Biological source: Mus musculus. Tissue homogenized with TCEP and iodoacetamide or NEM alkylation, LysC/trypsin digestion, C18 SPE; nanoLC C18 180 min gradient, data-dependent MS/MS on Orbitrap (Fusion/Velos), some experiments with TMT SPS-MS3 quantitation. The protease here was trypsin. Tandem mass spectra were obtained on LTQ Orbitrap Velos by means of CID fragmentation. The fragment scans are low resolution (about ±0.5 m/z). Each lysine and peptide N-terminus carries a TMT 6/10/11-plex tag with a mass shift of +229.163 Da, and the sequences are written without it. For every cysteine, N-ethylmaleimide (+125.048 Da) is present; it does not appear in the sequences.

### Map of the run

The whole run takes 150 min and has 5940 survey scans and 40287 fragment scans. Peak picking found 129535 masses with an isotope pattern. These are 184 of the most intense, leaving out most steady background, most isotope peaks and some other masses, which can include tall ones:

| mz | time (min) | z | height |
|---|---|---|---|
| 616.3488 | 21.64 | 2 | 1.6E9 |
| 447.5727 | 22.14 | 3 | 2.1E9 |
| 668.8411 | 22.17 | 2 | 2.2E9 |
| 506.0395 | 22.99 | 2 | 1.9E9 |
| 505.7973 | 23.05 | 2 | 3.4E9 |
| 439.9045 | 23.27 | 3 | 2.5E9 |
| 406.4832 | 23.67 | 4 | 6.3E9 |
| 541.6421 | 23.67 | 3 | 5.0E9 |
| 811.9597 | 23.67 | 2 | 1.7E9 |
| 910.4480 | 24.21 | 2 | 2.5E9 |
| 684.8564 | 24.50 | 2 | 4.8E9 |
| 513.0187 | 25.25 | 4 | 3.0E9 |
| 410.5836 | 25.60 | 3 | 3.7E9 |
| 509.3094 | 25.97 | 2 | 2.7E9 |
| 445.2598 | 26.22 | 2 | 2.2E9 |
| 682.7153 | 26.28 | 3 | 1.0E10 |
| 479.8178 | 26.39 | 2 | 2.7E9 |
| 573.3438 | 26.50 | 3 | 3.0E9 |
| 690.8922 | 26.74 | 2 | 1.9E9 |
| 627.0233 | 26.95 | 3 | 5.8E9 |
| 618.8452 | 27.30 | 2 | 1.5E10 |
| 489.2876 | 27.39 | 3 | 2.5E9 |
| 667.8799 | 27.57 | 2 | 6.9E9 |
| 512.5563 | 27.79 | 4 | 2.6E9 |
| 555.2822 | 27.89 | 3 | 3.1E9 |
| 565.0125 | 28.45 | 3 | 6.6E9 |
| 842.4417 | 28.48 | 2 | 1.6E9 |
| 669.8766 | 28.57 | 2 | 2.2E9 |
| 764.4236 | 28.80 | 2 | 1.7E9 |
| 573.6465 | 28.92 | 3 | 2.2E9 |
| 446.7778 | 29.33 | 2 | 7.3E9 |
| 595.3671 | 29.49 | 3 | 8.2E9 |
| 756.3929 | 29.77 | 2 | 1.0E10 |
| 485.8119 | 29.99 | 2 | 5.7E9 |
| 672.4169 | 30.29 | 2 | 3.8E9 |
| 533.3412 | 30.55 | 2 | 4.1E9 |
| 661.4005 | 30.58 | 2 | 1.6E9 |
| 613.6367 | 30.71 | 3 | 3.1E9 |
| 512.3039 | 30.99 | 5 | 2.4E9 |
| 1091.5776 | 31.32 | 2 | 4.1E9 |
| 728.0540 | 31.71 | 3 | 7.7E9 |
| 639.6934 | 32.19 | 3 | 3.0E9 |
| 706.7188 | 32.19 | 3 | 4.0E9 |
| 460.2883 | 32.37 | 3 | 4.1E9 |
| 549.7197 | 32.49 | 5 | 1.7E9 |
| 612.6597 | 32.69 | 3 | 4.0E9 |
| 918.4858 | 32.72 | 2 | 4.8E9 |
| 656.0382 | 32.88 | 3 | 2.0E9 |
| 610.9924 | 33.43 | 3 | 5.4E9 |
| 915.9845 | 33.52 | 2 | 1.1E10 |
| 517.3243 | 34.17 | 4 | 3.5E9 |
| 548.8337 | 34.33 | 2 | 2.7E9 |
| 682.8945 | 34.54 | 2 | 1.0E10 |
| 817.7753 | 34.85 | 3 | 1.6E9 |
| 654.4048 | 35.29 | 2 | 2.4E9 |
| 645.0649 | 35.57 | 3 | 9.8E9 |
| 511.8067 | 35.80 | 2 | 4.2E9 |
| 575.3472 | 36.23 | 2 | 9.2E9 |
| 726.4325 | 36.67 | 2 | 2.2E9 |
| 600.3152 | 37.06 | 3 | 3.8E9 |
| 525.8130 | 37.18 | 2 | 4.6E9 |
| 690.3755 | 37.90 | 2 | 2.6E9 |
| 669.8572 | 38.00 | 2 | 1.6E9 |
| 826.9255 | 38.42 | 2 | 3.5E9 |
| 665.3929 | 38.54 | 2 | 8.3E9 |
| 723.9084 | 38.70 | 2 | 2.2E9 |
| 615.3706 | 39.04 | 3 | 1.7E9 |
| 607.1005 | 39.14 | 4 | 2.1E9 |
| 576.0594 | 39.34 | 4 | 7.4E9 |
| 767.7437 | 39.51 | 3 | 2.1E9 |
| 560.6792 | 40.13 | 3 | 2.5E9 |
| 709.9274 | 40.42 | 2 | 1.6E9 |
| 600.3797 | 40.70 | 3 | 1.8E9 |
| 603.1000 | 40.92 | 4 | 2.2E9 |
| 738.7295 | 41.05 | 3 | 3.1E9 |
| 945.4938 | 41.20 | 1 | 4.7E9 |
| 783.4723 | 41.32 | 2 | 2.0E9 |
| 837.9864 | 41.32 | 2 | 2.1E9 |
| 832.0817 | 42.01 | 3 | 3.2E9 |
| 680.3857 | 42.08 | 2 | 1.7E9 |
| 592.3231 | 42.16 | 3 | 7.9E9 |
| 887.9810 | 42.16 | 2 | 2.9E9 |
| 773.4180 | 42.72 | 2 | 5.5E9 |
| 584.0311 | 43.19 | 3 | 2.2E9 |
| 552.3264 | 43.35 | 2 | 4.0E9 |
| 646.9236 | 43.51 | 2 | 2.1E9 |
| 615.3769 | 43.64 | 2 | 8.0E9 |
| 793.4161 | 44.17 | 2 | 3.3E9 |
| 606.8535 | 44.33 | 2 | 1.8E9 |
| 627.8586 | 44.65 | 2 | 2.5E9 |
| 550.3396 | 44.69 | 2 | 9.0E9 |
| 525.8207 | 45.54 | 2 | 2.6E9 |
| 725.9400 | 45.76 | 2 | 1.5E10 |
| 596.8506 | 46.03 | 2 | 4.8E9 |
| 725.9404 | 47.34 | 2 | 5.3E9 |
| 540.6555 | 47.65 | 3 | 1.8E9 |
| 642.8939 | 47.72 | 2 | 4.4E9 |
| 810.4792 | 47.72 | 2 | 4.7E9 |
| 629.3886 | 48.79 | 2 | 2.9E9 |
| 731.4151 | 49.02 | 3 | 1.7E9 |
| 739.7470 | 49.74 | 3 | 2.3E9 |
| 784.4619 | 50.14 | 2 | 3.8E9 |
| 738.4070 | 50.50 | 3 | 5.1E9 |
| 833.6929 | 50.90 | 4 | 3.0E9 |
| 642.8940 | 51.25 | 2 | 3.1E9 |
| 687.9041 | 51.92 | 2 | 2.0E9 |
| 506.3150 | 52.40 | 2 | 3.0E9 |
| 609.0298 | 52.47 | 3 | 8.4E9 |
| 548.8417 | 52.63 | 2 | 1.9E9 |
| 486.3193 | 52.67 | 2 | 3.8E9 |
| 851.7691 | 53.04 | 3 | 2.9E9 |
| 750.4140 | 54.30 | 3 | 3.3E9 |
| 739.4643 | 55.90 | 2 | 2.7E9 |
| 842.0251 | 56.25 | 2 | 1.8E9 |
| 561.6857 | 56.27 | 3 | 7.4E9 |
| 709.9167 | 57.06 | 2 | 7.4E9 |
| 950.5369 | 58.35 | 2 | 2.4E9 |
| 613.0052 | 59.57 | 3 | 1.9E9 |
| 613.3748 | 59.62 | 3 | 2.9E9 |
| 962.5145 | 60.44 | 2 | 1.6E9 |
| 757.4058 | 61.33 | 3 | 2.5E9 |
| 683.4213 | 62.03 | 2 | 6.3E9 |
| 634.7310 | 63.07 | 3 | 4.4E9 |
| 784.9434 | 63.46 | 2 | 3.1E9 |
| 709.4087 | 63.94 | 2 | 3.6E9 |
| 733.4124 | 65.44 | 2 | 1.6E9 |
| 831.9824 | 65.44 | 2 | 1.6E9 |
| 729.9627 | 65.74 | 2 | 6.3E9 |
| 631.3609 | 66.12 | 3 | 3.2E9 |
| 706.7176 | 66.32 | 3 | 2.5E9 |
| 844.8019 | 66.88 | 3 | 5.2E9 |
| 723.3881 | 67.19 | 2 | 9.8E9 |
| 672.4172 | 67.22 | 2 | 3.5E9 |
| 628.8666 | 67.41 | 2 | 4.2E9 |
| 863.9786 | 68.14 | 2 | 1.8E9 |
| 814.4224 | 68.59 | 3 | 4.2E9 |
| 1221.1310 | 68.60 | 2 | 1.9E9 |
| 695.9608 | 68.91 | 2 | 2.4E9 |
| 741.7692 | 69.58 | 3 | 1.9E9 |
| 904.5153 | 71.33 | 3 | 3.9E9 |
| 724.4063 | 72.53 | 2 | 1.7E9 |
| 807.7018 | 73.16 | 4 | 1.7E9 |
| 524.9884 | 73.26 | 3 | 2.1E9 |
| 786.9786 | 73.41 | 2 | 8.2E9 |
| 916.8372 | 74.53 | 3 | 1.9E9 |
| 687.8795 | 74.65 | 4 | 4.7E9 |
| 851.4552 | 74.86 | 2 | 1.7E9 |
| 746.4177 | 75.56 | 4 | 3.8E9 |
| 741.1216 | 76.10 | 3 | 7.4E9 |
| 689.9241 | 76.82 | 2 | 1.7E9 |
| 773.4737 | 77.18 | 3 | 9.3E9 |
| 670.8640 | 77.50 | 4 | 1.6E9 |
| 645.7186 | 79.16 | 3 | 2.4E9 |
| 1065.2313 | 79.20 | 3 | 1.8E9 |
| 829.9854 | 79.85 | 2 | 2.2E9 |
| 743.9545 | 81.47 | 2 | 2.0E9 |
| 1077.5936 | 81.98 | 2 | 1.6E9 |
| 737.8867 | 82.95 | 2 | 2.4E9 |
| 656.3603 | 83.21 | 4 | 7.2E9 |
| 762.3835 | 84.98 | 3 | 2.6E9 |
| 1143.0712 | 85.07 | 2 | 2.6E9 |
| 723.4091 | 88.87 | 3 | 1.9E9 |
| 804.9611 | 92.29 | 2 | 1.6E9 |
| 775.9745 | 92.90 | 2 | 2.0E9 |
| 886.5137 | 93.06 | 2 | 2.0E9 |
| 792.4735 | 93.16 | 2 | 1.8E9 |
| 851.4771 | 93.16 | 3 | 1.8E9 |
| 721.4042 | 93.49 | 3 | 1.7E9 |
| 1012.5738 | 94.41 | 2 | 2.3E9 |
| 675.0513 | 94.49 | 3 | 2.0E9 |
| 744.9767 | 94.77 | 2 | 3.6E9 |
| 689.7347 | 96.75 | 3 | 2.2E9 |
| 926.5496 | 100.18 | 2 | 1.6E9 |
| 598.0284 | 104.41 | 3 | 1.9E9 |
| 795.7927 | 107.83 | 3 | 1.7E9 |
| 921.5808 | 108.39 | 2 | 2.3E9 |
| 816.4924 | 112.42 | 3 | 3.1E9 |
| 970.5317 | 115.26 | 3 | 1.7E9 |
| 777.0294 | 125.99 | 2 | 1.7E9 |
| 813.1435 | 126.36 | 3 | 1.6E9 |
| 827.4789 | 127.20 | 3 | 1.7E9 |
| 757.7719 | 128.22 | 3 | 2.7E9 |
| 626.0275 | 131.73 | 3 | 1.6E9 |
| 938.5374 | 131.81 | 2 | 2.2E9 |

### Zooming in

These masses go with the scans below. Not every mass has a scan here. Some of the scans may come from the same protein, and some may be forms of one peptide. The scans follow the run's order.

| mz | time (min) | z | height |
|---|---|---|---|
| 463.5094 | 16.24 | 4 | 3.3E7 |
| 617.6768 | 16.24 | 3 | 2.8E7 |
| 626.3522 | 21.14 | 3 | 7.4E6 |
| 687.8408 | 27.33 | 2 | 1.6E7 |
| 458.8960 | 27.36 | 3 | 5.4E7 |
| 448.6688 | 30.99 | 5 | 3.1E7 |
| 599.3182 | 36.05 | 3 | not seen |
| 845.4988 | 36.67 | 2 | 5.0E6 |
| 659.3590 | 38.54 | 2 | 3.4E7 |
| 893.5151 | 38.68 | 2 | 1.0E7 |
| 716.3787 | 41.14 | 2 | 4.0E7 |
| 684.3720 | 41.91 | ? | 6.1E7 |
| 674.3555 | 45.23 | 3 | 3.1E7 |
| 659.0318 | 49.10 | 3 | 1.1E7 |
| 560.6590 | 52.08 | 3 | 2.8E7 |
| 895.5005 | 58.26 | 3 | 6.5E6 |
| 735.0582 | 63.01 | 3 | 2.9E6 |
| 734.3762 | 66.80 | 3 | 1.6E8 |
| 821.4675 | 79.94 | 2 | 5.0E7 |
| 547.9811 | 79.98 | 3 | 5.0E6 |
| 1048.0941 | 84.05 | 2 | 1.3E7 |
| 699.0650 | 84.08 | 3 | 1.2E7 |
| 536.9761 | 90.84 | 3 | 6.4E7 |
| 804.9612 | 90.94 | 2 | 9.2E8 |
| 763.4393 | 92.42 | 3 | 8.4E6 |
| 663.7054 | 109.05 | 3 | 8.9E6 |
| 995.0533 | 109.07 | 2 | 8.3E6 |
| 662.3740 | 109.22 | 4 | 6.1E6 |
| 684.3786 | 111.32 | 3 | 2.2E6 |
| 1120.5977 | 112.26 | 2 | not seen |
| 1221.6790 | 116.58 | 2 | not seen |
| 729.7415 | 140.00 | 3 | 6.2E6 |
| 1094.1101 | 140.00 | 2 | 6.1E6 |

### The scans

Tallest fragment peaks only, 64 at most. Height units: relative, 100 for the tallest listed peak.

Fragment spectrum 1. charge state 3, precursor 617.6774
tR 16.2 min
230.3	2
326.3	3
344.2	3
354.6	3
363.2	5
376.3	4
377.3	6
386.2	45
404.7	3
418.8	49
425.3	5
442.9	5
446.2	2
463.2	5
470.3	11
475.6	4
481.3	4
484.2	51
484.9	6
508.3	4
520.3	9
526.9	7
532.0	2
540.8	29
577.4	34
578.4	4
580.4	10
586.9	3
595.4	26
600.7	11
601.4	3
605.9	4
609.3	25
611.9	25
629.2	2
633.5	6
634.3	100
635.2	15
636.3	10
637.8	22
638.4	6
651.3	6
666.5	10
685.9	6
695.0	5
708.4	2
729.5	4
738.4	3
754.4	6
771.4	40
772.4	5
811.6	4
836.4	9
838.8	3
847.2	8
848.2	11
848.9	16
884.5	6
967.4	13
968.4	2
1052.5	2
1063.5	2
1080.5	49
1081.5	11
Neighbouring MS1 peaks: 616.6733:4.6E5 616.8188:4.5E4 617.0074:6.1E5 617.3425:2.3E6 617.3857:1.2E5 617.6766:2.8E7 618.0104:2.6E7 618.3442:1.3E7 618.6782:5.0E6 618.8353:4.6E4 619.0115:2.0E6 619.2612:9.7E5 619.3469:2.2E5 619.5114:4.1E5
Fragment matches: 634.3: y5+, 484.2: b7++, 418.8: b6++, 1080.5: b8+, 386.2: y6++, 771.4: y6+, 577.4: y4+, 540.8: b8++, 609.3: b9++, 611.9: prec-H2O+++, 637.8: b10++, 635.2: y5+ iso1, 967.4: b7+, 1081.5: b8+ iso1, 580.4: b3+, 666.5: b11++, 520.3: y3+, 836.4: b6+, 884.5: y7+, 651.3: b4+, 695.0: b12++, 442.9: y7++, 772.4: y6+ iso1, 376.3: y1+, 481.3: b2+, 578.4: y4+ iso1, 508.3: y8++, 738.4: b13++, 344.2: b1+, 326.3: b4++, 354.6: b5++, 708.4: b5+, 1063.5: b8-NH3+, 968.4: b7+ iso1
Putative peptide: NHVAGQMLHGGGSK
Match probability: 0.99

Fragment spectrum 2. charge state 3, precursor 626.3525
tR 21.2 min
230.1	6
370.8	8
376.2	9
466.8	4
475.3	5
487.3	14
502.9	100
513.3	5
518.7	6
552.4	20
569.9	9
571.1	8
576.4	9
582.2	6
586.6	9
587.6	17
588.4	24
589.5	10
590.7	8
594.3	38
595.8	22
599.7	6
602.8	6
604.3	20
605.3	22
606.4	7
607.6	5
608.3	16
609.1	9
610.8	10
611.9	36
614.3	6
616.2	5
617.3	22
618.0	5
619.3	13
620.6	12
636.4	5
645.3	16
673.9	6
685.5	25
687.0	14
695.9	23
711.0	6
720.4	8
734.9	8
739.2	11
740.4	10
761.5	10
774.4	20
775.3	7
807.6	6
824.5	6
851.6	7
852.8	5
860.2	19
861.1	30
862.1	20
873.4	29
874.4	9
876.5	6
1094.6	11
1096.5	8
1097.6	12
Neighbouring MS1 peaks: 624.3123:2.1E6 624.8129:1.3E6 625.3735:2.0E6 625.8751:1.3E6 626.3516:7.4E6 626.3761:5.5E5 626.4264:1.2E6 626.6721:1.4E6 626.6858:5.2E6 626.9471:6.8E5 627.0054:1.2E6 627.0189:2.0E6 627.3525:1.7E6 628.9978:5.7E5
Fragment matches: 502.9: b5++, 873.4: y9+, 588.4: y6+, 695.9: b9++, 595.8: b7++, 774.4: y8+, 587.6: b1+ or b7-NH3++, 645.3: b8++, 487.3: y5+, 687.0: b9-H2O++, 589.5: y6+ iso1, 874.4: y9+ iso1, 807.6: b12-H2O++
Putative peptide: KMGNDVSVTPGSAR
Match probability: 0.99

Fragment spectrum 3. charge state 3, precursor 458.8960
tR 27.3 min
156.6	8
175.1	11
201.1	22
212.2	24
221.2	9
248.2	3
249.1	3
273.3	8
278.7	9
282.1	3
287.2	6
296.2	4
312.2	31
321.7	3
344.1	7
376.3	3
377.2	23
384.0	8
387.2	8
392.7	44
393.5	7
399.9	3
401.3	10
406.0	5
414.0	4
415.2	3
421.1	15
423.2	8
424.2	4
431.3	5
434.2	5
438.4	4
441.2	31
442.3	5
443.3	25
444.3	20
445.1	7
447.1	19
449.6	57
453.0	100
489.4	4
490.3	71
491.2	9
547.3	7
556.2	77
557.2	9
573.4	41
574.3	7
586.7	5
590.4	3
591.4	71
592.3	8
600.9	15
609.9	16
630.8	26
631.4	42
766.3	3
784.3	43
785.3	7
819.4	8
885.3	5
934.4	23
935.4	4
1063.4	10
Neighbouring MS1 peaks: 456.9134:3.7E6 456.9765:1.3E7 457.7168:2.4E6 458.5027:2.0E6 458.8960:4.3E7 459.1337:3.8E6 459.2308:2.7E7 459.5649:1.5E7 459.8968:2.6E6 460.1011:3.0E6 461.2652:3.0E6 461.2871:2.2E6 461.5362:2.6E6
Fragment matches: 453.0: prec-H2O+++, 556.2: y4+, 591.4: b3+, 490.3: b2+, 392.7: y5++, 784.3: y5+, 573.4: b3-H2O+, 312.2: y2+, 441.2: y3+, 443.3: y6++, 377.2: b1+, 934.4: b5+, 600.9: b7++, 175.1: y1+, 401.3: b4-H2O++, 1063.4: b6+, 278.7: y4++, 557.2: y4+ iso1, 221.2: y3++, 491.2: b2+ iso1, 592.3: b3+ iso1, 423.2: y3-H2O+, 819.4: b4+, 156.6: y2++, 785.3: y5+ iso1, 574.3: b3-H2O+ iso1, 442.3: y3+ iso1, 434.2: y6-H2O++, 885.3: y6+, 935.4: b5+ iso1, 766.3: y5-H2O+
Putative peptide: FLTCDEHR
Match probability: 0.99

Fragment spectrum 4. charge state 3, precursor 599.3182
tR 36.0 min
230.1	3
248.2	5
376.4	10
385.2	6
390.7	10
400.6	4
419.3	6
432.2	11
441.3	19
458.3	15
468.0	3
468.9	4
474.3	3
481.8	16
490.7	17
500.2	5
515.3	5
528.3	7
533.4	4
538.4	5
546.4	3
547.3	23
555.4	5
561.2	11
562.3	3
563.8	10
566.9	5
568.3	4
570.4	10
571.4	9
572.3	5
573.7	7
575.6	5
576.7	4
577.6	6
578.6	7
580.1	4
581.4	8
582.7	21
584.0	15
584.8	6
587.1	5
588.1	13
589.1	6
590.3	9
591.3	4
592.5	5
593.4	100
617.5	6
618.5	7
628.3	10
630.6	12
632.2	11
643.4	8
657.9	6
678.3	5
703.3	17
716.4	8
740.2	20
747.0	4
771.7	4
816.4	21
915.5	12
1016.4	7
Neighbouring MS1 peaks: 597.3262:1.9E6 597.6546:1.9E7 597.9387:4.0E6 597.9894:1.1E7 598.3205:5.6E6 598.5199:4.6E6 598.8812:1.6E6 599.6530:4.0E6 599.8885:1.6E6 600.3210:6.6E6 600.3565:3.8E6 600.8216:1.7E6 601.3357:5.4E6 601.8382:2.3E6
Fragment matches: 593.4: prec-H2O+++, 547.3: b8++, 582.7: b9++, 816.4: y7+, 490.7: b7++, 703.3: y6+, 481.8: b7-H2O++, 458.3: b2+ or y8++, 915.5: y8+, 561.2: y4+, 632.2: y5+, 390.7: b5++, 643.4: b4+, 618.5: b10++, 1016.4: y9+, 562.3: y4+ iso1, 474.3: y3+
Putative peptide: DLNAHTVLAASCAR
Match probability: 0.99

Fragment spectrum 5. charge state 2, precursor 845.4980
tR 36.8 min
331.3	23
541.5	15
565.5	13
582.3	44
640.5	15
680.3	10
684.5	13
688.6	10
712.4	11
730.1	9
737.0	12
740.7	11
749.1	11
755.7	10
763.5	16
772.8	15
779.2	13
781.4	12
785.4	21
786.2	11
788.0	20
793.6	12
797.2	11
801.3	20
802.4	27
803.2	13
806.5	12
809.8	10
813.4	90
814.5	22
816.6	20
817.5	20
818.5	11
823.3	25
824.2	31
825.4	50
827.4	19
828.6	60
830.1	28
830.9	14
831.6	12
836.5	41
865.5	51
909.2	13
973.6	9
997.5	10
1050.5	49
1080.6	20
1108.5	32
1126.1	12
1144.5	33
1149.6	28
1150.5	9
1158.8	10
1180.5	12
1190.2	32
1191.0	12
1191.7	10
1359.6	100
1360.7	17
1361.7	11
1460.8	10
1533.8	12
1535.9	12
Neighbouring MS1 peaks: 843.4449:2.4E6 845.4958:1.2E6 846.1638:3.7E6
Fragment matches: none made
Putative peptide: unidentified

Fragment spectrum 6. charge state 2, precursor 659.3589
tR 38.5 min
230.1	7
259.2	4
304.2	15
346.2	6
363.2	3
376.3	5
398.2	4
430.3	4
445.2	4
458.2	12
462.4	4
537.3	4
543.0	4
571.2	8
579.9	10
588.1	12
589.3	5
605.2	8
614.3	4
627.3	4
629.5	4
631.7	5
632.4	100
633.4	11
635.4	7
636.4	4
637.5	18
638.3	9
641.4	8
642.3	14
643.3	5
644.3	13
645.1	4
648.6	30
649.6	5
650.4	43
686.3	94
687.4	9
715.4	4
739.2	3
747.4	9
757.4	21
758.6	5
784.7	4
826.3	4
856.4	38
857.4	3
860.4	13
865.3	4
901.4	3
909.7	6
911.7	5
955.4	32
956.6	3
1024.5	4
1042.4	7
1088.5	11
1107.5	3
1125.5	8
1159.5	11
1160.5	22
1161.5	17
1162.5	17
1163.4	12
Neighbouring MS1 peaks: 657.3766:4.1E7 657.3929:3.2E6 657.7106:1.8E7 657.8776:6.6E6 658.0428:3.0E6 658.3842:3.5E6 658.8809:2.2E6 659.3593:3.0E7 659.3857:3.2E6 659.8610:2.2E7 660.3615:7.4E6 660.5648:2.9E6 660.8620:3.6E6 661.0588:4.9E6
Fragment matches: 632.4: y6+, 686.3: b3+, 650.4: prec-H2O++, 856.4: b5+, 955.4: b6+, 757.4: b4+, 860.4: y8+, 458.2: b1+, 633.4: y6+ iso1, 687.4: b3+ iso1, 747.4: y7+, 1125.5: b8-H2O+, 571.2: b2+, 1042.4: b7+, 346.2: y3-NH3+, 1024.5: b7-H2O+, 430.3: a1+, 614.3: y6-H2O+, 259.2: y2-NH3+, 462.4: y4+, 445.2: y4-NH3+, 363.2: y3+, 857.4: b5+ iso1, 956.6: b6+ iso1
Putative peptide: CLDAVVSTR
Match probability: 0.99

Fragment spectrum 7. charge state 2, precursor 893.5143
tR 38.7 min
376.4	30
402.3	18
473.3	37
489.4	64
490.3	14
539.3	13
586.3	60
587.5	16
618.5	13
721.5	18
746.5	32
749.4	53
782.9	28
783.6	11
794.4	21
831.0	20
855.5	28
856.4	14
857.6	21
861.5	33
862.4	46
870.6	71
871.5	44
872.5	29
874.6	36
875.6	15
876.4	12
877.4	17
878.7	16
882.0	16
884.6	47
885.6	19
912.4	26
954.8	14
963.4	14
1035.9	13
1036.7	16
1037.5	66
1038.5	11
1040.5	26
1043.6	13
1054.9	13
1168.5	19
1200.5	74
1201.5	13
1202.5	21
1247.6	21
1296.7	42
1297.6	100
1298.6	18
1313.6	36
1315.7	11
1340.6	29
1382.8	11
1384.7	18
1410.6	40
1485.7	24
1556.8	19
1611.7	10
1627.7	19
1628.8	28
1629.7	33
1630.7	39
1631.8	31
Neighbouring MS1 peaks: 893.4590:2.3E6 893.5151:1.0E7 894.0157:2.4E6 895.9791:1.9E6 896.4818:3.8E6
Fragment matches: 1297.6: b9+, 1200.5: y7+, 1037.5: y6+, 489.4: y2+, 586.3: b4+, 749.4: b5+, 884.6: prec-H2O++, 1410.6: b10+, 473.3: b3+, 874.6: y5+, 1313.6: y8+, 746.5: y4+, 376.4: y1+, 1040.5: b7+, 912.4: b6+, 1485.7: y10+, 857.6: y5-NH3+, 1168.5: b8+, 1384.7: y9+, 402.3: b2+, 1298.6: b9+ iso1, 587.5: b4+ iso1, 875.6: y5+ iso1, 490.3: y2+ iso1, 618.5: y3+, 1201.5: y7+ iso1, 1038.5: y6+ iso1
Putative peptide: ATALYYQQELK
Match probability: 0.99

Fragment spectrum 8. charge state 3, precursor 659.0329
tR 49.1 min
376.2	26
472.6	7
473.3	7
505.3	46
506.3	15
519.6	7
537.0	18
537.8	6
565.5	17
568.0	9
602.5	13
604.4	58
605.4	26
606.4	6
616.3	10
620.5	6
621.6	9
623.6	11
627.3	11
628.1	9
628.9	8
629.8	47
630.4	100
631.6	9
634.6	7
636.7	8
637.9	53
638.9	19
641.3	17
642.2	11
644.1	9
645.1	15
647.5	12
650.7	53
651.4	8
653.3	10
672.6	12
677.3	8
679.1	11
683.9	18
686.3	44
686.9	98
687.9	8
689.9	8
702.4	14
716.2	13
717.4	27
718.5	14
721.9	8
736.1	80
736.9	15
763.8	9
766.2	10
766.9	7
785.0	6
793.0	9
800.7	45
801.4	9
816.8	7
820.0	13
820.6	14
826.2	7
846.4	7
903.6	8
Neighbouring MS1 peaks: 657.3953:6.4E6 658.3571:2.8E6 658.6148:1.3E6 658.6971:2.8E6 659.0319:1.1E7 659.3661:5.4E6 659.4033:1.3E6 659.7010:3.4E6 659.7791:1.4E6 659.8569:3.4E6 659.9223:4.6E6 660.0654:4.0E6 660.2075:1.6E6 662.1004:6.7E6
Fragment matches: 736.1: b11++, 604.4: y3+, 629.8: b9++, 505.3: y2+, 800.7: b12++, 686.3: b10++, 717.4: y4+, 376.2: y1+, 605.4: y3+ iso1, 537.0: b7++, 506.3: y2+ iso1, 718.5: y4+ iso1, 647.5: y9++, 653.3: prec-H2O+++, 677.3: b10-H2O++, 903.6: y6+, 846.4: y5+, 472.6: b6++, 816.8: y12++
Putative peptide: LHAMFDQGEIVEK
Match probability: 0.99

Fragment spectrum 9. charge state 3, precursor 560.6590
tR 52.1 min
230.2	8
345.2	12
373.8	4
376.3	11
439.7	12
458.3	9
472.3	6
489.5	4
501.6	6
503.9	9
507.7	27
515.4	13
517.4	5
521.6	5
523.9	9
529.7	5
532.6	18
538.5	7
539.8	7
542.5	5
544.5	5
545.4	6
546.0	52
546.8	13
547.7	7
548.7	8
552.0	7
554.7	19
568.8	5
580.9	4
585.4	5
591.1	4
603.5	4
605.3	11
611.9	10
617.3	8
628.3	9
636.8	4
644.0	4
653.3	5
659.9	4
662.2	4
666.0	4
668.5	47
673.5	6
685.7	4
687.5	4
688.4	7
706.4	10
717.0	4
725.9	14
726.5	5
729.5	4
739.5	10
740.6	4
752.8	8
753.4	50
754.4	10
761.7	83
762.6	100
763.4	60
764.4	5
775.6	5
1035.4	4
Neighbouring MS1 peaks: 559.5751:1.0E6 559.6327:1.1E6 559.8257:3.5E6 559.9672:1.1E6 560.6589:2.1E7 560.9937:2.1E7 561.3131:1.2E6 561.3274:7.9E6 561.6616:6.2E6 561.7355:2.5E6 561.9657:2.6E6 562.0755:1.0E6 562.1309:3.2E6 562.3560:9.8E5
Fragment matches: 753.4: b8++, 668.5: y8++, 554.7: prec-H2O+++, 515.4: y2-NH3+, 345.2: b1+, 605.3: b3+, 706.4: b4+, 611.9: y7++, 458.3: b2+, 628.3: y3-NH3+, 538.5: y6++, 688.4: b4-H2O+, 729.5: y4-NH3+, 373.8: y4++, 1035.4: b6+
Putative peptide: DLFTCTIKR
Match probability: 0.99

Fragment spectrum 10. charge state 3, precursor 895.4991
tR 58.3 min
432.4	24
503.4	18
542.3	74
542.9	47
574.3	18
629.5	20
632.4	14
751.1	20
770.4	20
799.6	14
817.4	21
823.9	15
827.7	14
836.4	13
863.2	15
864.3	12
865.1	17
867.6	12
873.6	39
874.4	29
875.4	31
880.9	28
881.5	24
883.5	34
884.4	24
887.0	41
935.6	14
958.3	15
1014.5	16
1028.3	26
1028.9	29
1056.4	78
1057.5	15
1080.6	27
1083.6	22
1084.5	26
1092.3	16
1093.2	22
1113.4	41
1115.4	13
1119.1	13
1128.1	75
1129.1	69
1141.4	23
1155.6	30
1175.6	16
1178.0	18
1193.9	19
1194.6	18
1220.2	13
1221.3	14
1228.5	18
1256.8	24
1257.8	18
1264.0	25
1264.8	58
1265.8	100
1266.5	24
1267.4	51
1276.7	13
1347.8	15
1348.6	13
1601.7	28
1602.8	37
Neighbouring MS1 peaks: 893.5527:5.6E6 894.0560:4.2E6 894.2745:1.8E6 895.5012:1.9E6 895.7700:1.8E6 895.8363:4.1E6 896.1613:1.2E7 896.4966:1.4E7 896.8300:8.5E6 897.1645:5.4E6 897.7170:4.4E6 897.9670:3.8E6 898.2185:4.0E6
Fragment matches: 1056.4: y18++, 542.3: y8++, 1113.4: y19++, 883.5: b6+, 1028.9: b17++, 1601.7: b13+, 881.5: y6-NH3+, 432.4: a2+, 884.4: b6+ iso1, 1083.6: y8+, 770.4: b5+, 751.1: y12++, 629.5: y4+, 574.3: b3+, 1178.0: y20++, 1014.5: b7+, 958.3: y16++, 836.4: y14++
Putative peptide: TENPVIMGLSSQN(deam)GQLRGPVK
Match probability: 0.95

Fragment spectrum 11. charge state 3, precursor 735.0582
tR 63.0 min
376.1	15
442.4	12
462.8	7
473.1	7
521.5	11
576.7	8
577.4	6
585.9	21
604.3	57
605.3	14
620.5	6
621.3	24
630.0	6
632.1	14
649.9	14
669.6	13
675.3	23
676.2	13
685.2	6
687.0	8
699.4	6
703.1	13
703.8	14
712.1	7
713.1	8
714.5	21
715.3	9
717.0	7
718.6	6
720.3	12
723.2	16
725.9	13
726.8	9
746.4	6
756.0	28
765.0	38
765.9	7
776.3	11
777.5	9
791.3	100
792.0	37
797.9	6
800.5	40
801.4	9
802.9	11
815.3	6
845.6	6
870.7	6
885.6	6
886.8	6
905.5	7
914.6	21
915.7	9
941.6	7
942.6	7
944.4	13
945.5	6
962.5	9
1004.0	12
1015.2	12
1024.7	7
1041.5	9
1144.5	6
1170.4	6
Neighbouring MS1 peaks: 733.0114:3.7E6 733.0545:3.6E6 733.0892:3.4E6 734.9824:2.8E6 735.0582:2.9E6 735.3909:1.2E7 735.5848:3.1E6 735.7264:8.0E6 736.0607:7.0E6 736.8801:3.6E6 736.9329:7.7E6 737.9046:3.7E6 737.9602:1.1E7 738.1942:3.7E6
Fragment matches: 791.3: b14-H2O++, 604.3: y2+, 800.5: b14++, 765.0: b13++, 756.0: b13-H2O++, 621.3: b10++, 675.3: y3+, 714.5: b12++, 585.9: b9++, 914.6: b15++ or a7+, 376.1: y1+, 649.9: b11++, 605.3: y2+ iso1, 944.4: y6-H2O+, 442.4: b2+, 776.3: y4+, 521.5: b8++, 962.5: y6+, 1041.5: b8+, 885.6: b6+, 1144.5: y8-H2O+, 1170.4: b9+
Putative peptide: VLPMNTGVEAGETACK
Match probability: 0.99

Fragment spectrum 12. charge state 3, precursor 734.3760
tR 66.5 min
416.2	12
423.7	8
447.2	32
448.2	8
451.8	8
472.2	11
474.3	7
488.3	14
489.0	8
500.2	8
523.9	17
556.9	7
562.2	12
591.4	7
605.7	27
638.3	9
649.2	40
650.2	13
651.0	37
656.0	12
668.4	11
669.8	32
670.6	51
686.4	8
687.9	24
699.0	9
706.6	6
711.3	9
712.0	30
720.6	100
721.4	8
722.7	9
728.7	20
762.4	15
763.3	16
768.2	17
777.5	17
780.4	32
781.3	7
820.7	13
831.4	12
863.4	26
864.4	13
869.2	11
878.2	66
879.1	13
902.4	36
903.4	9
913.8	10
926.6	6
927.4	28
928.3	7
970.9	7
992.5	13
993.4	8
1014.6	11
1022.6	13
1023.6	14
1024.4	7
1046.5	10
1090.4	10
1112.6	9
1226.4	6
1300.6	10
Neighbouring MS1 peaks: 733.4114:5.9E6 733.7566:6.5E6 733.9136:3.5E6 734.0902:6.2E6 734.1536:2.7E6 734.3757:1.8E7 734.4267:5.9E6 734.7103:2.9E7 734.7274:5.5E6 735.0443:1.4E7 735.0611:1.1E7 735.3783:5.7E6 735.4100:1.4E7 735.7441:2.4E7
Fragment matches: 720.6: b10++, 878.2: b13++, 649.2: y6+, 669.8: b9++, 447.2: y4+, 863.4: y8+, 523.9: b7++, 762.4: y7+, 650.2: y6+ iso1, 992.5: y9+, 820.7: b12++, 864.4: y8+ iso1, 562.2: y5+, 1046.5: b7+, 913.8: b14++, 711.3: b10-H2O++, 448.2: y4+ iso1, 993.4: y9+ iso1, 970.9: b15++, 1226.4: y11+
Putative peptide: FREIAEAYETLSDANSR
Match probability: 0.99

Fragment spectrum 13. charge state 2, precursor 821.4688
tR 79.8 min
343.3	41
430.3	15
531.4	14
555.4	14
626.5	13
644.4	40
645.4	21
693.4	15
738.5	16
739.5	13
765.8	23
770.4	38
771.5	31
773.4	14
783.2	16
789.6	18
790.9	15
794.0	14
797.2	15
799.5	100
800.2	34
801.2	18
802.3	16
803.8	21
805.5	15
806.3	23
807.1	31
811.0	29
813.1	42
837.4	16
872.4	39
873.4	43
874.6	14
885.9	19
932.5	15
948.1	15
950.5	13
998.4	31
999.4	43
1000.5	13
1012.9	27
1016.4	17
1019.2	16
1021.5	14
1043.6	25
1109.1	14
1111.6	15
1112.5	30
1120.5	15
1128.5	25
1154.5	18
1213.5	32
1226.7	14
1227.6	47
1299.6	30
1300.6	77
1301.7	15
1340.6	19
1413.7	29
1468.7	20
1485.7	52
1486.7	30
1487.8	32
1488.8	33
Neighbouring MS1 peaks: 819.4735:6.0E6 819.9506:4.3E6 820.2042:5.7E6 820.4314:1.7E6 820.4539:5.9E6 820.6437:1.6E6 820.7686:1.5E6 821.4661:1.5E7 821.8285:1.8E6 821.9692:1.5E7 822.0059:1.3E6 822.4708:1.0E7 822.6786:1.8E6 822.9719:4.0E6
Fragment matches: 343.3: b1+, 644.4: b4+, 872.4: b5+, 770.4: y7+, 998.4: y8+, 1299.6: y11+, 645.4: b4+ iso1, 1111.6: y9+, 430.3: b2+, 531.4: b3+, 1226.7: b9+
Putative peptide: LSTLCPSAVLQR
Match probability: 0.99

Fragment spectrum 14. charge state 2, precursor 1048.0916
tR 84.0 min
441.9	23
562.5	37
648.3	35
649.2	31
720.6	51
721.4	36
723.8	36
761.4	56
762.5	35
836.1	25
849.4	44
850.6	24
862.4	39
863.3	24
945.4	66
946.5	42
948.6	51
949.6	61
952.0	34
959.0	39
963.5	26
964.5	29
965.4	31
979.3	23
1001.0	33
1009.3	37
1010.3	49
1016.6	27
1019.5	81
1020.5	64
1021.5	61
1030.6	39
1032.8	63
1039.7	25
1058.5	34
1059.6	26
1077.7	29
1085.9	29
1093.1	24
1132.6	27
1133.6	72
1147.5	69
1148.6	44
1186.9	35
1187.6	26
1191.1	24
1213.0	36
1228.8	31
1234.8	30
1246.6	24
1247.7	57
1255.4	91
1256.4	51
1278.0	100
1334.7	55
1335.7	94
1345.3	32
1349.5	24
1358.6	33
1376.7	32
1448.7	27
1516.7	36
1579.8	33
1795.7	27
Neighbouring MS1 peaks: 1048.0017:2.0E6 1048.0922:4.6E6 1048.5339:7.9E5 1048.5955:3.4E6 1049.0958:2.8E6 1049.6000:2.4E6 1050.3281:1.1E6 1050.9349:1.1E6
Fragment matches: 1019.5: y8+, 1147.5: b9+, 945.4: b7-H2O+, 1020.5: y8+ iso1, 761.4: b5+, 1334.7: y11+, 948.6: y7+, 720.6: y5+, 849.4: y6+, 1148.6: b9+ iso1, 946.5: b7-H2O+ iso1, 862.4: b6+, 562.5: y3+, 762.5: b5+ iso1, 648.3: b4+, 1132.6: y9+, 963.5: b7+, 863.3: b6+ iso1, 850.6: y6+ iso1, 1246.6: b10+
Putative peptide: ASEMITTLAVESASVK
Match probability: 0.99

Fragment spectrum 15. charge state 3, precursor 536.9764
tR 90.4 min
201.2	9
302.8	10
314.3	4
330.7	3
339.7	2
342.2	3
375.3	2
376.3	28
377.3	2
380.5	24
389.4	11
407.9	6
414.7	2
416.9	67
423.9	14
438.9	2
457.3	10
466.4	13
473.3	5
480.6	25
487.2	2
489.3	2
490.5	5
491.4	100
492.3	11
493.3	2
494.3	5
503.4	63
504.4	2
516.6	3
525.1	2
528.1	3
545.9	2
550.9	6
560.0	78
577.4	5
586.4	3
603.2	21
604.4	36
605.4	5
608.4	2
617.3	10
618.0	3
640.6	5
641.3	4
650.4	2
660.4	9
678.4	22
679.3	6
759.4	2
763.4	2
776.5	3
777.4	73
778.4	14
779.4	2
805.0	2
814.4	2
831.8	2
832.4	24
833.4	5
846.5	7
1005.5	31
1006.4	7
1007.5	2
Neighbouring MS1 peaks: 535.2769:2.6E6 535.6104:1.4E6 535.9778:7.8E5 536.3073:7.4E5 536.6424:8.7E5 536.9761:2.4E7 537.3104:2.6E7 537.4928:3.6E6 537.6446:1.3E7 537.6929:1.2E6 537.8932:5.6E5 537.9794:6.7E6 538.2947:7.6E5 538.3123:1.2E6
Fragment matches: 491.4: y2+, 560.0: b7++, 777.4: b5+, 416.9: y4++, 503.4: b6++, 604.4: y3+, 1005.5: b6+, 376.3: y1+, 380.5: b5-H2O++, 832.4: y4+, 678.4: b4+, 778.4: b5+ iso1, 466.4: y5++, 389.4: b5++, 492.3: y2+ iso1, 302.8: y3++, 617.3: b8++, 457.3: y5-H2O++, 660.4: b4-H2O+, 1006.4: b6+ iso1, 679.3: b4+ iso1, 833.4: y4+ iso1, 494.3: b6-H2O++, 473.3: y2-H2O+, 577.4: b3+, 605.4: y3+ iso1, 330.7: b4-H2O++, 586.4: y3-H2O+, 814.4: y4-H2O+, 608.4: b8-H2O++, 377.3: y1+ iso1
Putative peptide: SIFTVCLDK
Match probability: 0.99

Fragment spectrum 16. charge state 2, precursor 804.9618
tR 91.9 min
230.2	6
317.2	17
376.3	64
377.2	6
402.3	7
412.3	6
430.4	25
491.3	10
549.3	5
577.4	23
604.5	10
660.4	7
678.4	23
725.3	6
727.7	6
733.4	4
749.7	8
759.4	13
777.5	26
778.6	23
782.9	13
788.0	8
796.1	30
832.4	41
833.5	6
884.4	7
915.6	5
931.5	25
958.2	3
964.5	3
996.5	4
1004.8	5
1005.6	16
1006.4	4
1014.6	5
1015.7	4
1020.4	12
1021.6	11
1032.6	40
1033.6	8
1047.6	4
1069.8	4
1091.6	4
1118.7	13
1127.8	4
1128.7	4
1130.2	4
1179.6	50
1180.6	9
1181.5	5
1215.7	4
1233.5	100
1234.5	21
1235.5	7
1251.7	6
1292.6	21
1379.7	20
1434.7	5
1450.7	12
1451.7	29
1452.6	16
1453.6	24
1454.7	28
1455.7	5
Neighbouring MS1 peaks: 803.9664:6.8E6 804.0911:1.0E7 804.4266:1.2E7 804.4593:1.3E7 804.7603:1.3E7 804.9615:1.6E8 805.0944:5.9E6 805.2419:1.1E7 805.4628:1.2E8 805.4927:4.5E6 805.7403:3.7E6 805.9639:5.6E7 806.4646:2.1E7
Same neutral mass as scan 15, in a different charge state, but 2 min later. Shared peaks include scan 15's b3+, b4+, b5+, b6+, y1+, y2+, y3+ and y4+.
Fragment matches: 1233.5: b8+, 376.3: y1+, 1179.6: y7+, 832.4: y4+, 1032.6: y6+, 796.1: prec-H2O++, 777.5: b5+, 931.5: y5+, 430.4: b2+, 577.4: b3+, 678.4: b4+, 1292.6: y8+, 1234.5: b8+ iso1, 317.2: b1+, 1005.6: b6+, 1118.7: b7+, 759.4: b5-H2O+, 491.3: y2+, 604.5: y3+, 1180.6: y7+ iso1, 1033.6: y6+ iso1, 402.3: a2+, 660.4: b4-H2O+, 412.3: b2-H2O+, 377.2: y1+ iso1, 833.5: y4+ iso1, 549.3: a3+, 1014.6: y6-H2O+, 1215.7: b8-H2O+, 1006.4: b6+ iso1, 1015.7: y6-H2O+ iso1
Putative peptide: SIFTVCLDK
Match probability: 0.99

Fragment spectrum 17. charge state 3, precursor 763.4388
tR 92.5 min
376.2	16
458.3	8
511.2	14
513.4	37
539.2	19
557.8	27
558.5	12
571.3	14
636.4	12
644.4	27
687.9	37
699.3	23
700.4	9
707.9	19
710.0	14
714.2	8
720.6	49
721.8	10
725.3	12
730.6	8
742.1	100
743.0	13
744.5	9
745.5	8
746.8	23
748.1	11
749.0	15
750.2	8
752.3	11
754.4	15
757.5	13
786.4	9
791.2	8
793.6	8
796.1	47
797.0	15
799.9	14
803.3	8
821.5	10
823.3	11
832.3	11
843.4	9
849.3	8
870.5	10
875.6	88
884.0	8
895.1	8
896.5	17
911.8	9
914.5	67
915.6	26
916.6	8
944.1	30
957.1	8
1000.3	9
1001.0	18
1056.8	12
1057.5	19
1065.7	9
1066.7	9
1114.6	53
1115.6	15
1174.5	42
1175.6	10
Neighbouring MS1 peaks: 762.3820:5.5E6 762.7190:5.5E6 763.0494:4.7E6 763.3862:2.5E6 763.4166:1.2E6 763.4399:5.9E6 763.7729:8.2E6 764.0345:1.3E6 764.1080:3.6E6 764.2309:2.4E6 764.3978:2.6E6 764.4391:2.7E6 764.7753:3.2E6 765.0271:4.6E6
Fragment matches: 914.5: b6+, 1114.6: y7+, 1174.5: b8+, 513.4: y2+, 687.9: y9++, 644.4: y3+, 557.8: y7++, 915.6: b6+ iso1, 699.3: b4+, 896.5: b6-H2O+, 376.2: y1+, 1115.6: y7+ iso1, 571.3: b3+, 710.0: b10++, 636.4: b9++, 870.5: y5+, 1175.6: b8+ iso1, 700.4: b4+ iso1, 786.4: b5+, 458.3: b2+, 957.1: b14++
Putative peptide: DILQSQPYPFILMHK
Match probability: 0.99

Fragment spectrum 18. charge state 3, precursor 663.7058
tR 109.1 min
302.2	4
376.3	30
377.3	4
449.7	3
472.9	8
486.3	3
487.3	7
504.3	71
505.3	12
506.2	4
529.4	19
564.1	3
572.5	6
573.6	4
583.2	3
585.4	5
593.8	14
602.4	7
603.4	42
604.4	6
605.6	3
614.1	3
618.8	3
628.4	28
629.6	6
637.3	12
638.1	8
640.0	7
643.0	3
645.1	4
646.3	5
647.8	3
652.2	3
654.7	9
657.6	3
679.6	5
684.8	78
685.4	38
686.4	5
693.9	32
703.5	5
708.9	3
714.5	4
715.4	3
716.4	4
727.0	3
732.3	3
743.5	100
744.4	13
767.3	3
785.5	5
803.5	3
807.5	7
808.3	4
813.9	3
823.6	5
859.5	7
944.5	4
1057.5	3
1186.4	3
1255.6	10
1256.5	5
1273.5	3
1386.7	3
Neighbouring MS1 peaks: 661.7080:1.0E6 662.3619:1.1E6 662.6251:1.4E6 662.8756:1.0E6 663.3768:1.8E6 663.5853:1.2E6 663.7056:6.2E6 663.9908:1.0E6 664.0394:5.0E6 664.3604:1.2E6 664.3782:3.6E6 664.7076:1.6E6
Fragment matches: 743.5: b10++, 684.8: b9-H2O++, 504.3: y2+, 603.4: y3+, 693.9: b9++, 376.3: y1+, 628.4: b8-H2O++ or y8-H2O++, 529.4: b6++, 593.8: b7++, 637.3: y8++ or b8++, 505.3: y2+ iso1, 1255.6: b8-H2O+ or y8-H2O+, 487.3: y2-NH3+, 807.5: b11++, 604.4: y3+ iso1, 785.5: y5-H2O+, 944.5: b5+, 302.2: y3++, 377.3: y1+ iso1, 486.3: y2-H2O+, 1186.4: b7+, 803.5: y5+, 1057.5: b6+, 1386.7: b9+
Putative peptide: MLNQCLESLVQK
Match probability: 0.99

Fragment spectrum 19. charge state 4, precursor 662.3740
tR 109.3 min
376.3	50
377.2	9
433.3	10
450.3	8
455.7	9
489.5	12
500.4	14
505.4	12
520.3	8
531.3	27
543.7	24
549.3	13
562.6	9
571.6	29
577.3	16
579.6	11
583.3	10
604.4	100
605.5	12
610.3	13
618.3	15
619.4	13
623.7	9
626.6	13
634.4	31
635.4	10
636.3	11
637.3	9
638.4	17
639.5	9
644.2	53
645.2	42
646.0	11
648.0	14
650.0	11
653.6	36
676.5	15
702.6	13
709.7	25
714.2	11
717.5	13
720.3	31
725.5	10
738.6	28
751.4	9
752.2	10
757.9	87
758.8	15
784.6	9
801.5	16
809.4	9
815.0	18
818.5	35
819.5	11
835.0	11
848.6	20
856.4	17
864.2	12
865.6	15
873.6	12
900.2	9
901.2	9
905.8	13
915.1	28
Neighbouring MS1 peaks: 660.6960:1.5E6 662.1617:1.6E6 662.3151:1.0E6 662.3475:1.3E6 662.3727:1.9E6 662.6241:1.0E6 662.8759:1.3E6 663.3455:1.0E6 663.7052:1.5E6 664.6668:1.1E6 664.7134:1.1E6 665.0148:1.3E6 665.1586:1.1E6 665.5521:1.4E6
Fragment matches: 376.3: y1+, 818.5: y5+, 915.1: b11++, 815.0: b9++, 717.5: y4+, 489.5: y2+, 636.3: b8++, 819.5: y5+ iso1, 377.2: y1+ iso1
Putative peptide: CAELEEELKTVTNNLK
Match probability: 0.99

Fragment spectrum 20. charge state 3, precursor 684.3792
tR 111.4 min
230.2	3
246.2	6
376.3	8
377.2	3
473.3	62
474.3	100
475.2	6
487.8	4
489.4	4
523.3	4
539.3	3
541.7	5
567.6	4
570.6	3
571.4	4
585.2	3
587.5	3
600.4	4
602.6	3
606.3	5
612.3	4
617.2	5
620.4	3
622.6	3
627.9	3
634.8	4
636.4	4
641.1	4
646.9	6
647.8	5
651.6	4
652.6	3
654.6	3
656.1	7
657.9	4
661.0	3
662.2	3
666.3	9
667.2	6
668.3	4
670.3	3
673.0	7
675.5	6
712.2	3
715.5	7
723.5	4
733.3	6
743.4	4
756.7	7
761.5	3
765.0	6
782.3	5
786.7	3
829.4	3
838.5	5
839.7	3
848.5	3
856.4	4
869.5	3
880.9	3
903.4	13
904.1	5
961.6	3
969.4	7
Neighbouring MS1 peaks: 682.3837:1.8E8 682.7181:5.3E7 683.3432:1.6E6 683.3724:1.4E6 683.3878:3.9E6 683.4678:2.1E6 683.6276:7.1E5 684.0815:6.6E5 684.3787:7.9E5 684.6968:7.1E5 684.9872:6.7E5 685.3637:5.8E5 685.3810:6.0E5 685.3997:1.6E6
Fragment matches: 903.4: b14++, 246.2: y2+, 606.3: y5+, 856.4: y7+, 743.4: y6+, 539.3: b3+
Putative peptide: VLPSDLDLLLHMNN(deam)AR
Match probability: 0.55
Next best: VLPSDLDLLLHMN(deam)NAR [0.05]
The site of the modification is ambiguous.

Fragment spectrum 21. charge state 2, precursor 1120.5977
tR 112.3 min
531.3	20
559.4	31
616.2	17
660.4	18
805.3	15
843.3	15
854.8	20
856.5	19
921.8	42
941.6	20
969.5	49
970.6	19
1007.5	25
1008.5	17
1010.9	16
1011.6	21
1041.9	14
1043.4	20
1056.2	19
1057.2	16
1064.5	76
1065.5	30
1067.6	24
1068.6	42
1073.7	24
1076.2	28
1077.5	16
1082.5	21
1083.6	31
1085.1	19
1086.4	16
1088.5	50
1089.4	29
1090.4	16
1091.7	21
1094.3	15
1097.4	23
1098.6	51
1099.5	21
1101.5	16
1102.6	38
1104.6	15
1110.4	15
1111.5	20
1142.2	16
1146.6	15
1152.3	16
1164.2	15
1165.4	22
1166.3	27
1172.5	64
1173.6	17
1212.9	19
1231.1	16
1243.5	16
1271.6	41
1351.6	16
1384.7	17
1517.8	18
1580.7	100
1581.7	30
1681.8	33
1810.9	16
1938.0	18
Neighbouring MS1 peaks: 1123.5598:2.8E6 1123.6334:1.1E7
Fragment matches: 1580.7: y14+, 1172.5: y10+, 969.5: b7+, 1068.6: b8+, 1271.6: y11+, 1681.8: y15+, 559.4: b3+, 1581.7: y14+ iso1, 531.3: a3+, 1111.5: prec-H2O++, 941.6: a7+, 856.5: b6+, 970.6: b7+ iso1, 1938.0: b16+, 660.4: b4+, 1173.6: y10+ iso1, 616.2: y5+, 1384.7: y12+, 1810.9: y16+
Putative peptide: GE(me)ETPVIVGSALCALEQR
Match probability: 0.70
Next best: GEE(me)TPVIVGSALCALEQR [0.20]
The site of the modification is ambiguous.

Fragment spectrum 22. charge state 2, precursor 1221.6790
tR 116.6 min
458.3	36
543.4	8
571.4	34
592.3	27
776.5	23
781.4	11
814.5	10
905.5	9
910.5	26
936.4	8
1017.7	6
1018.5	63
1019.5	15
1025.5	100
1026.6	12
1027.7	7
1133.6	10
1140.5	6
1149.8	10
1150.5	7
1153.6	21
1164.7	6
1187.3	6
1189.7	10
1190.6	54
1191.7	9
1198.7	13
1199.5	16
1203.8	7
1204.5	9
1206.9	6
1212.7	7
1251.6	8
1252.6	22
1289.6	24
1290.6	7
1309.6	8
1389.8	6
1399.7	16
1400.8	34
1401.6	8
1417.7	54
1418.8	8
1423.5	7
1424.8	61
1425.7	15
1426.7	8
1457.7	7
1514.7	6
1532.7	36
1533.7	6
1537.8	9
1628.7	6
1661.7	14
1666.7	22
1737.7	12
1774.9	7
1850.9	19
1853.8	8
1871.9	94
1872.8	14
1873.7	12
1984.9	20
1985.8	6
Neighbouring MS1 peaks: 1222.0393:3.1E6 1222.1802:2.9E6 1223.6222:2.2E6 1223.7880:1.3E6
Fragment matches: 1025.5: b7+, 1871.9: y15+, 1018.5: y7+, 1424.8: b11+, 1190.6: y9+, 1417.7: y11+, 1532.7: y12+, 458.3: b2+, 571.4: b3+, 592.3: y3+, 910.5: b6+, 1289.6: y10+, 776.5: y5+, 1666.7: b13+, 1252.6: b9+, 1153.6: b8+, 1984.9: y16+, 1850.9: b15+, 1399.7: y11-H2O+, 1425.7: b11+ iso1, 1019.5: y7+ iso1, 1661.7: y13+, 1872.8: y15+ iso1, 1026.6: b7+ iso1, 1737.7: b14+, 781.4: b5+, 1133.6: y8+, 1191.7: y9+ iso1, 1537.8: b12+, 905.5: y6+, 1309.6: b10+, 1418.8: y11+ iso1, 543.4: a3+, 936.4: y15++, 1853.8: y15-H2O+, 1212.7: prec-H2O++, 1290.6: y10+ iso1, 1774.9: y14+, 1514.7: y12-H2O+, 1533.7: y12+ iso1, 1985.8: y16+ iso1
Putative peptide: VELPLEDQVGDLEALSEK
Match probability: 0.99

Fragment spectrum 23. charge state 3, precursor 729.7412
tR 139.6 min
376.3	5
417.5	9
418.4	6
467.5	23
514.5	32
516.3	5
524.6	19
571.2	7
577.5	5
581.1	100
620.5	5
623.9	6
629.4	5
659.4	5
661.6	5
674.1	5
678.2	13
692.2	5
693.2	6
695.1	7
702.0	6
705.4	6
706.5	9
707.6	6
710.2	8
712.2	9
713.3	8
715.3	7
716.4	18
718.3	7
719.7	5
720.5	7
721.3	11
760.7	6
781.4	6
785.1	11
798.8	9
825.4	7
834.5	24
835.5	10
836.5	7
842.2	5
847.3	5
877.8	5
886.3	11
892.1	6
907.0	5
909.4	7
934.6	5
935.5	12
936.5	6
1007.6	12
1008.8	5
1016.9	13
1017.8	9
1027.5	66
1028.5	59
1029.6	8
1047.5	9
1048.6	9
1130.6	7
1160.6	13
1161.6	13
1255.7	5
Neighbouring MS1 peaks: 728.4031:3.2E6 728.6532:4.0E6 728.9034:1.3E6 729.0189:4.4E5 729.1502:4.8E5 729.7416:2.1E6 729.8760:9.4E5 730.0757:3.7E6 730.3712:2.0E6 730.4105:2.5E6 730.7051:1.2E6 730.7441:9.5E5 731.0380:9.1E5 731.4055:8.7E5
Fragment matches: 581.1: b8++, 1027.5: y8+, 514.5: y8++, 834.5: b5+, 467.5: b6++, 1160.6: b8+, 886.3: b13++, 835.5: b5+ iso1, 1047.5: b7+, 705.4: b4+, 577.5: b3+, 516.3: y4+
Putative peptide: YLAQEVNIPDWIVELR
Match probability: 0.99

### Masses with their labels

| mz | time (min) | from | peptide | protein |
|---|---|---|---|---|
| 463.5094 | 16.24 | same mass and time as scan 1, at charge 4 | NHVAGQMLHGGGSK | Crat |
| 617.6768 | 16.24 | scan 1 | NHVAGQMLHGGGSK | Crat |
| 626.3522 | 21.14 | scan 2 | KMGNDVSVTPGSAR | Itih5 |
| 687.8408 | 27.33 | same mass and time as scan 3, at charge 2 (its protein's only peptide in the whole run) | FLTCDEHR | Itpr1 (rests on one peptide) |
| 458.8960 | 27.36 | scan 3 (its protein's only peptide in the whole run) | FLTCDEHR | Itpr1 (rests on one peptide) |
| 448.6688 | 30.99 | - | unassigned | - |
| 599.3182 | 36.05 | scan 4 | DLNAHTVLAASCAR | Them6 |
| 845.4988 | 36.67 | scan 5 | unassigned | - |
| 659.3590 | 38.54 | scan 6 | CLDAVVSTR | Cand1 |
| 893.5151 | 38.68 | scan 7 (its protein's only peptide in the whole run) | ATALYYQQELK | Gcc1 (rests on one peptide) |
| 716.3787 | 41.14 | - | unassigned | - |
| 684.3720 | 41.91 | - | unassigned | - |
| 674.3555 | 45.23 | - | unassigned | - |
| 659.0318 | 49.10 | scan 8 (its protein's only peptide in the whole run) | LHAMFDQGEIVEK | Pcnx3 (rests on one peptide) |
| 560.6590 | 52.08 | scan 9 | DLFTCTIKR | Cand1 |
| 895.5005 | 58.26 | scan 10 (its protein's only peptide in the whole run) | TENPVIMGLSSQN(deam)GQLRGPVK | Ddx6 (rests on one peptide) |
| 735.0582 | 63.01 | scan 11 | VLPMNTGVEAGETACK | Oat |
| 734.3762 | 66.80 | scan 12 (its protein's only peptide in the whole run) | FREIAEAYETLSDANSR | Dnajb9 (rests on one peptide) |
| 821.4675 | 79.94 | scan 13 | LSTLCPSAVLQR | Cand1 |
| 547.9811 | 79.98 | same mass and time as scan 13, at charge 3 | LSTLCPSAVLQR | Cand1 |
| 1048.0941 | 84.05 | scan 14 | ASEMITTLAVESASVK | Akap12 |
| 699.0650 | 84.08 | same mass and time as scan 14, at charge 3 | ASEMITTLAVESASVK | Akap12 |
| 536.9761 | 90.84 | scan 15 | SIFTVCLDK | Crat |
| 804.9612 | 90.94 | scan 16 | SIFTVCLDK | Crat |
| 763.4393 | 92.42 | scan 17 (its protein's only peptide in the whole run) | DILQSQPYPFILMHK | Tlcd2 (rests on one peptide) |
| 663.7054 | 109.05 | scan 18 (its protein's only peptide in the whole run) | MLNQCLESLVQK | Ints6l (or a close relative) (rests on one peptide) |
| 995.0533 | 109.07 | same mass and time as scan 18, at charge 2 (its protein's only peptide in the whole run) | MLNQCLESLVQK | Ints6l (or a close relative) (rests on one peptide) |
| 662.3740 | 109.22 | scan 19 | CAELEEELKTVTNNLK | Tpm1 |
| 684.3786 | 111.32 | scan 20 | VLPSDLDLLLHMNN(deam)AR (uncertain) | Them6, if the peptide is right |
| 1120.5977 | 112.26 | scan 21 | GE(me)ETPVIVGSALCALEQR (site uncertain) | Tufm |
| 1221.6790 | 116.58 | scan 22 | VELPLEDQVGDLEALSEK | Akap12 |
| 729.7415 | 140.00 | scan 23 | YLAQEVNIPDWIVELR | Las1l |
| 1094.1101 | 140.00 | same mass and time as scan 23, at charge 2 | YLAQEVNIPDWIVELR | Las1l |

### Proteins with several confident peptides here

- Scans 1, 15 and 16: 2 peptides of Carnitine O-acetyltransferase (Crat, P47934). These scans cover residues 282-290 and 302-315 of its 626 residues.
- Scans 6, 9 and 13: 3 peptides of Cullin-associated NEDD8-dissociated protein 1 (Cand1, Q6ZQ38). These scans cover residues 356-364, 567-575 and 1130-1141 of its 1230 residues.
- Scans 14 and 22: 2 peptides of A-kinase anchor protein 12 (Akap12, Q9WTQ5). These scans cover residues 356-373 and 1589-1604 of its 1684 residues.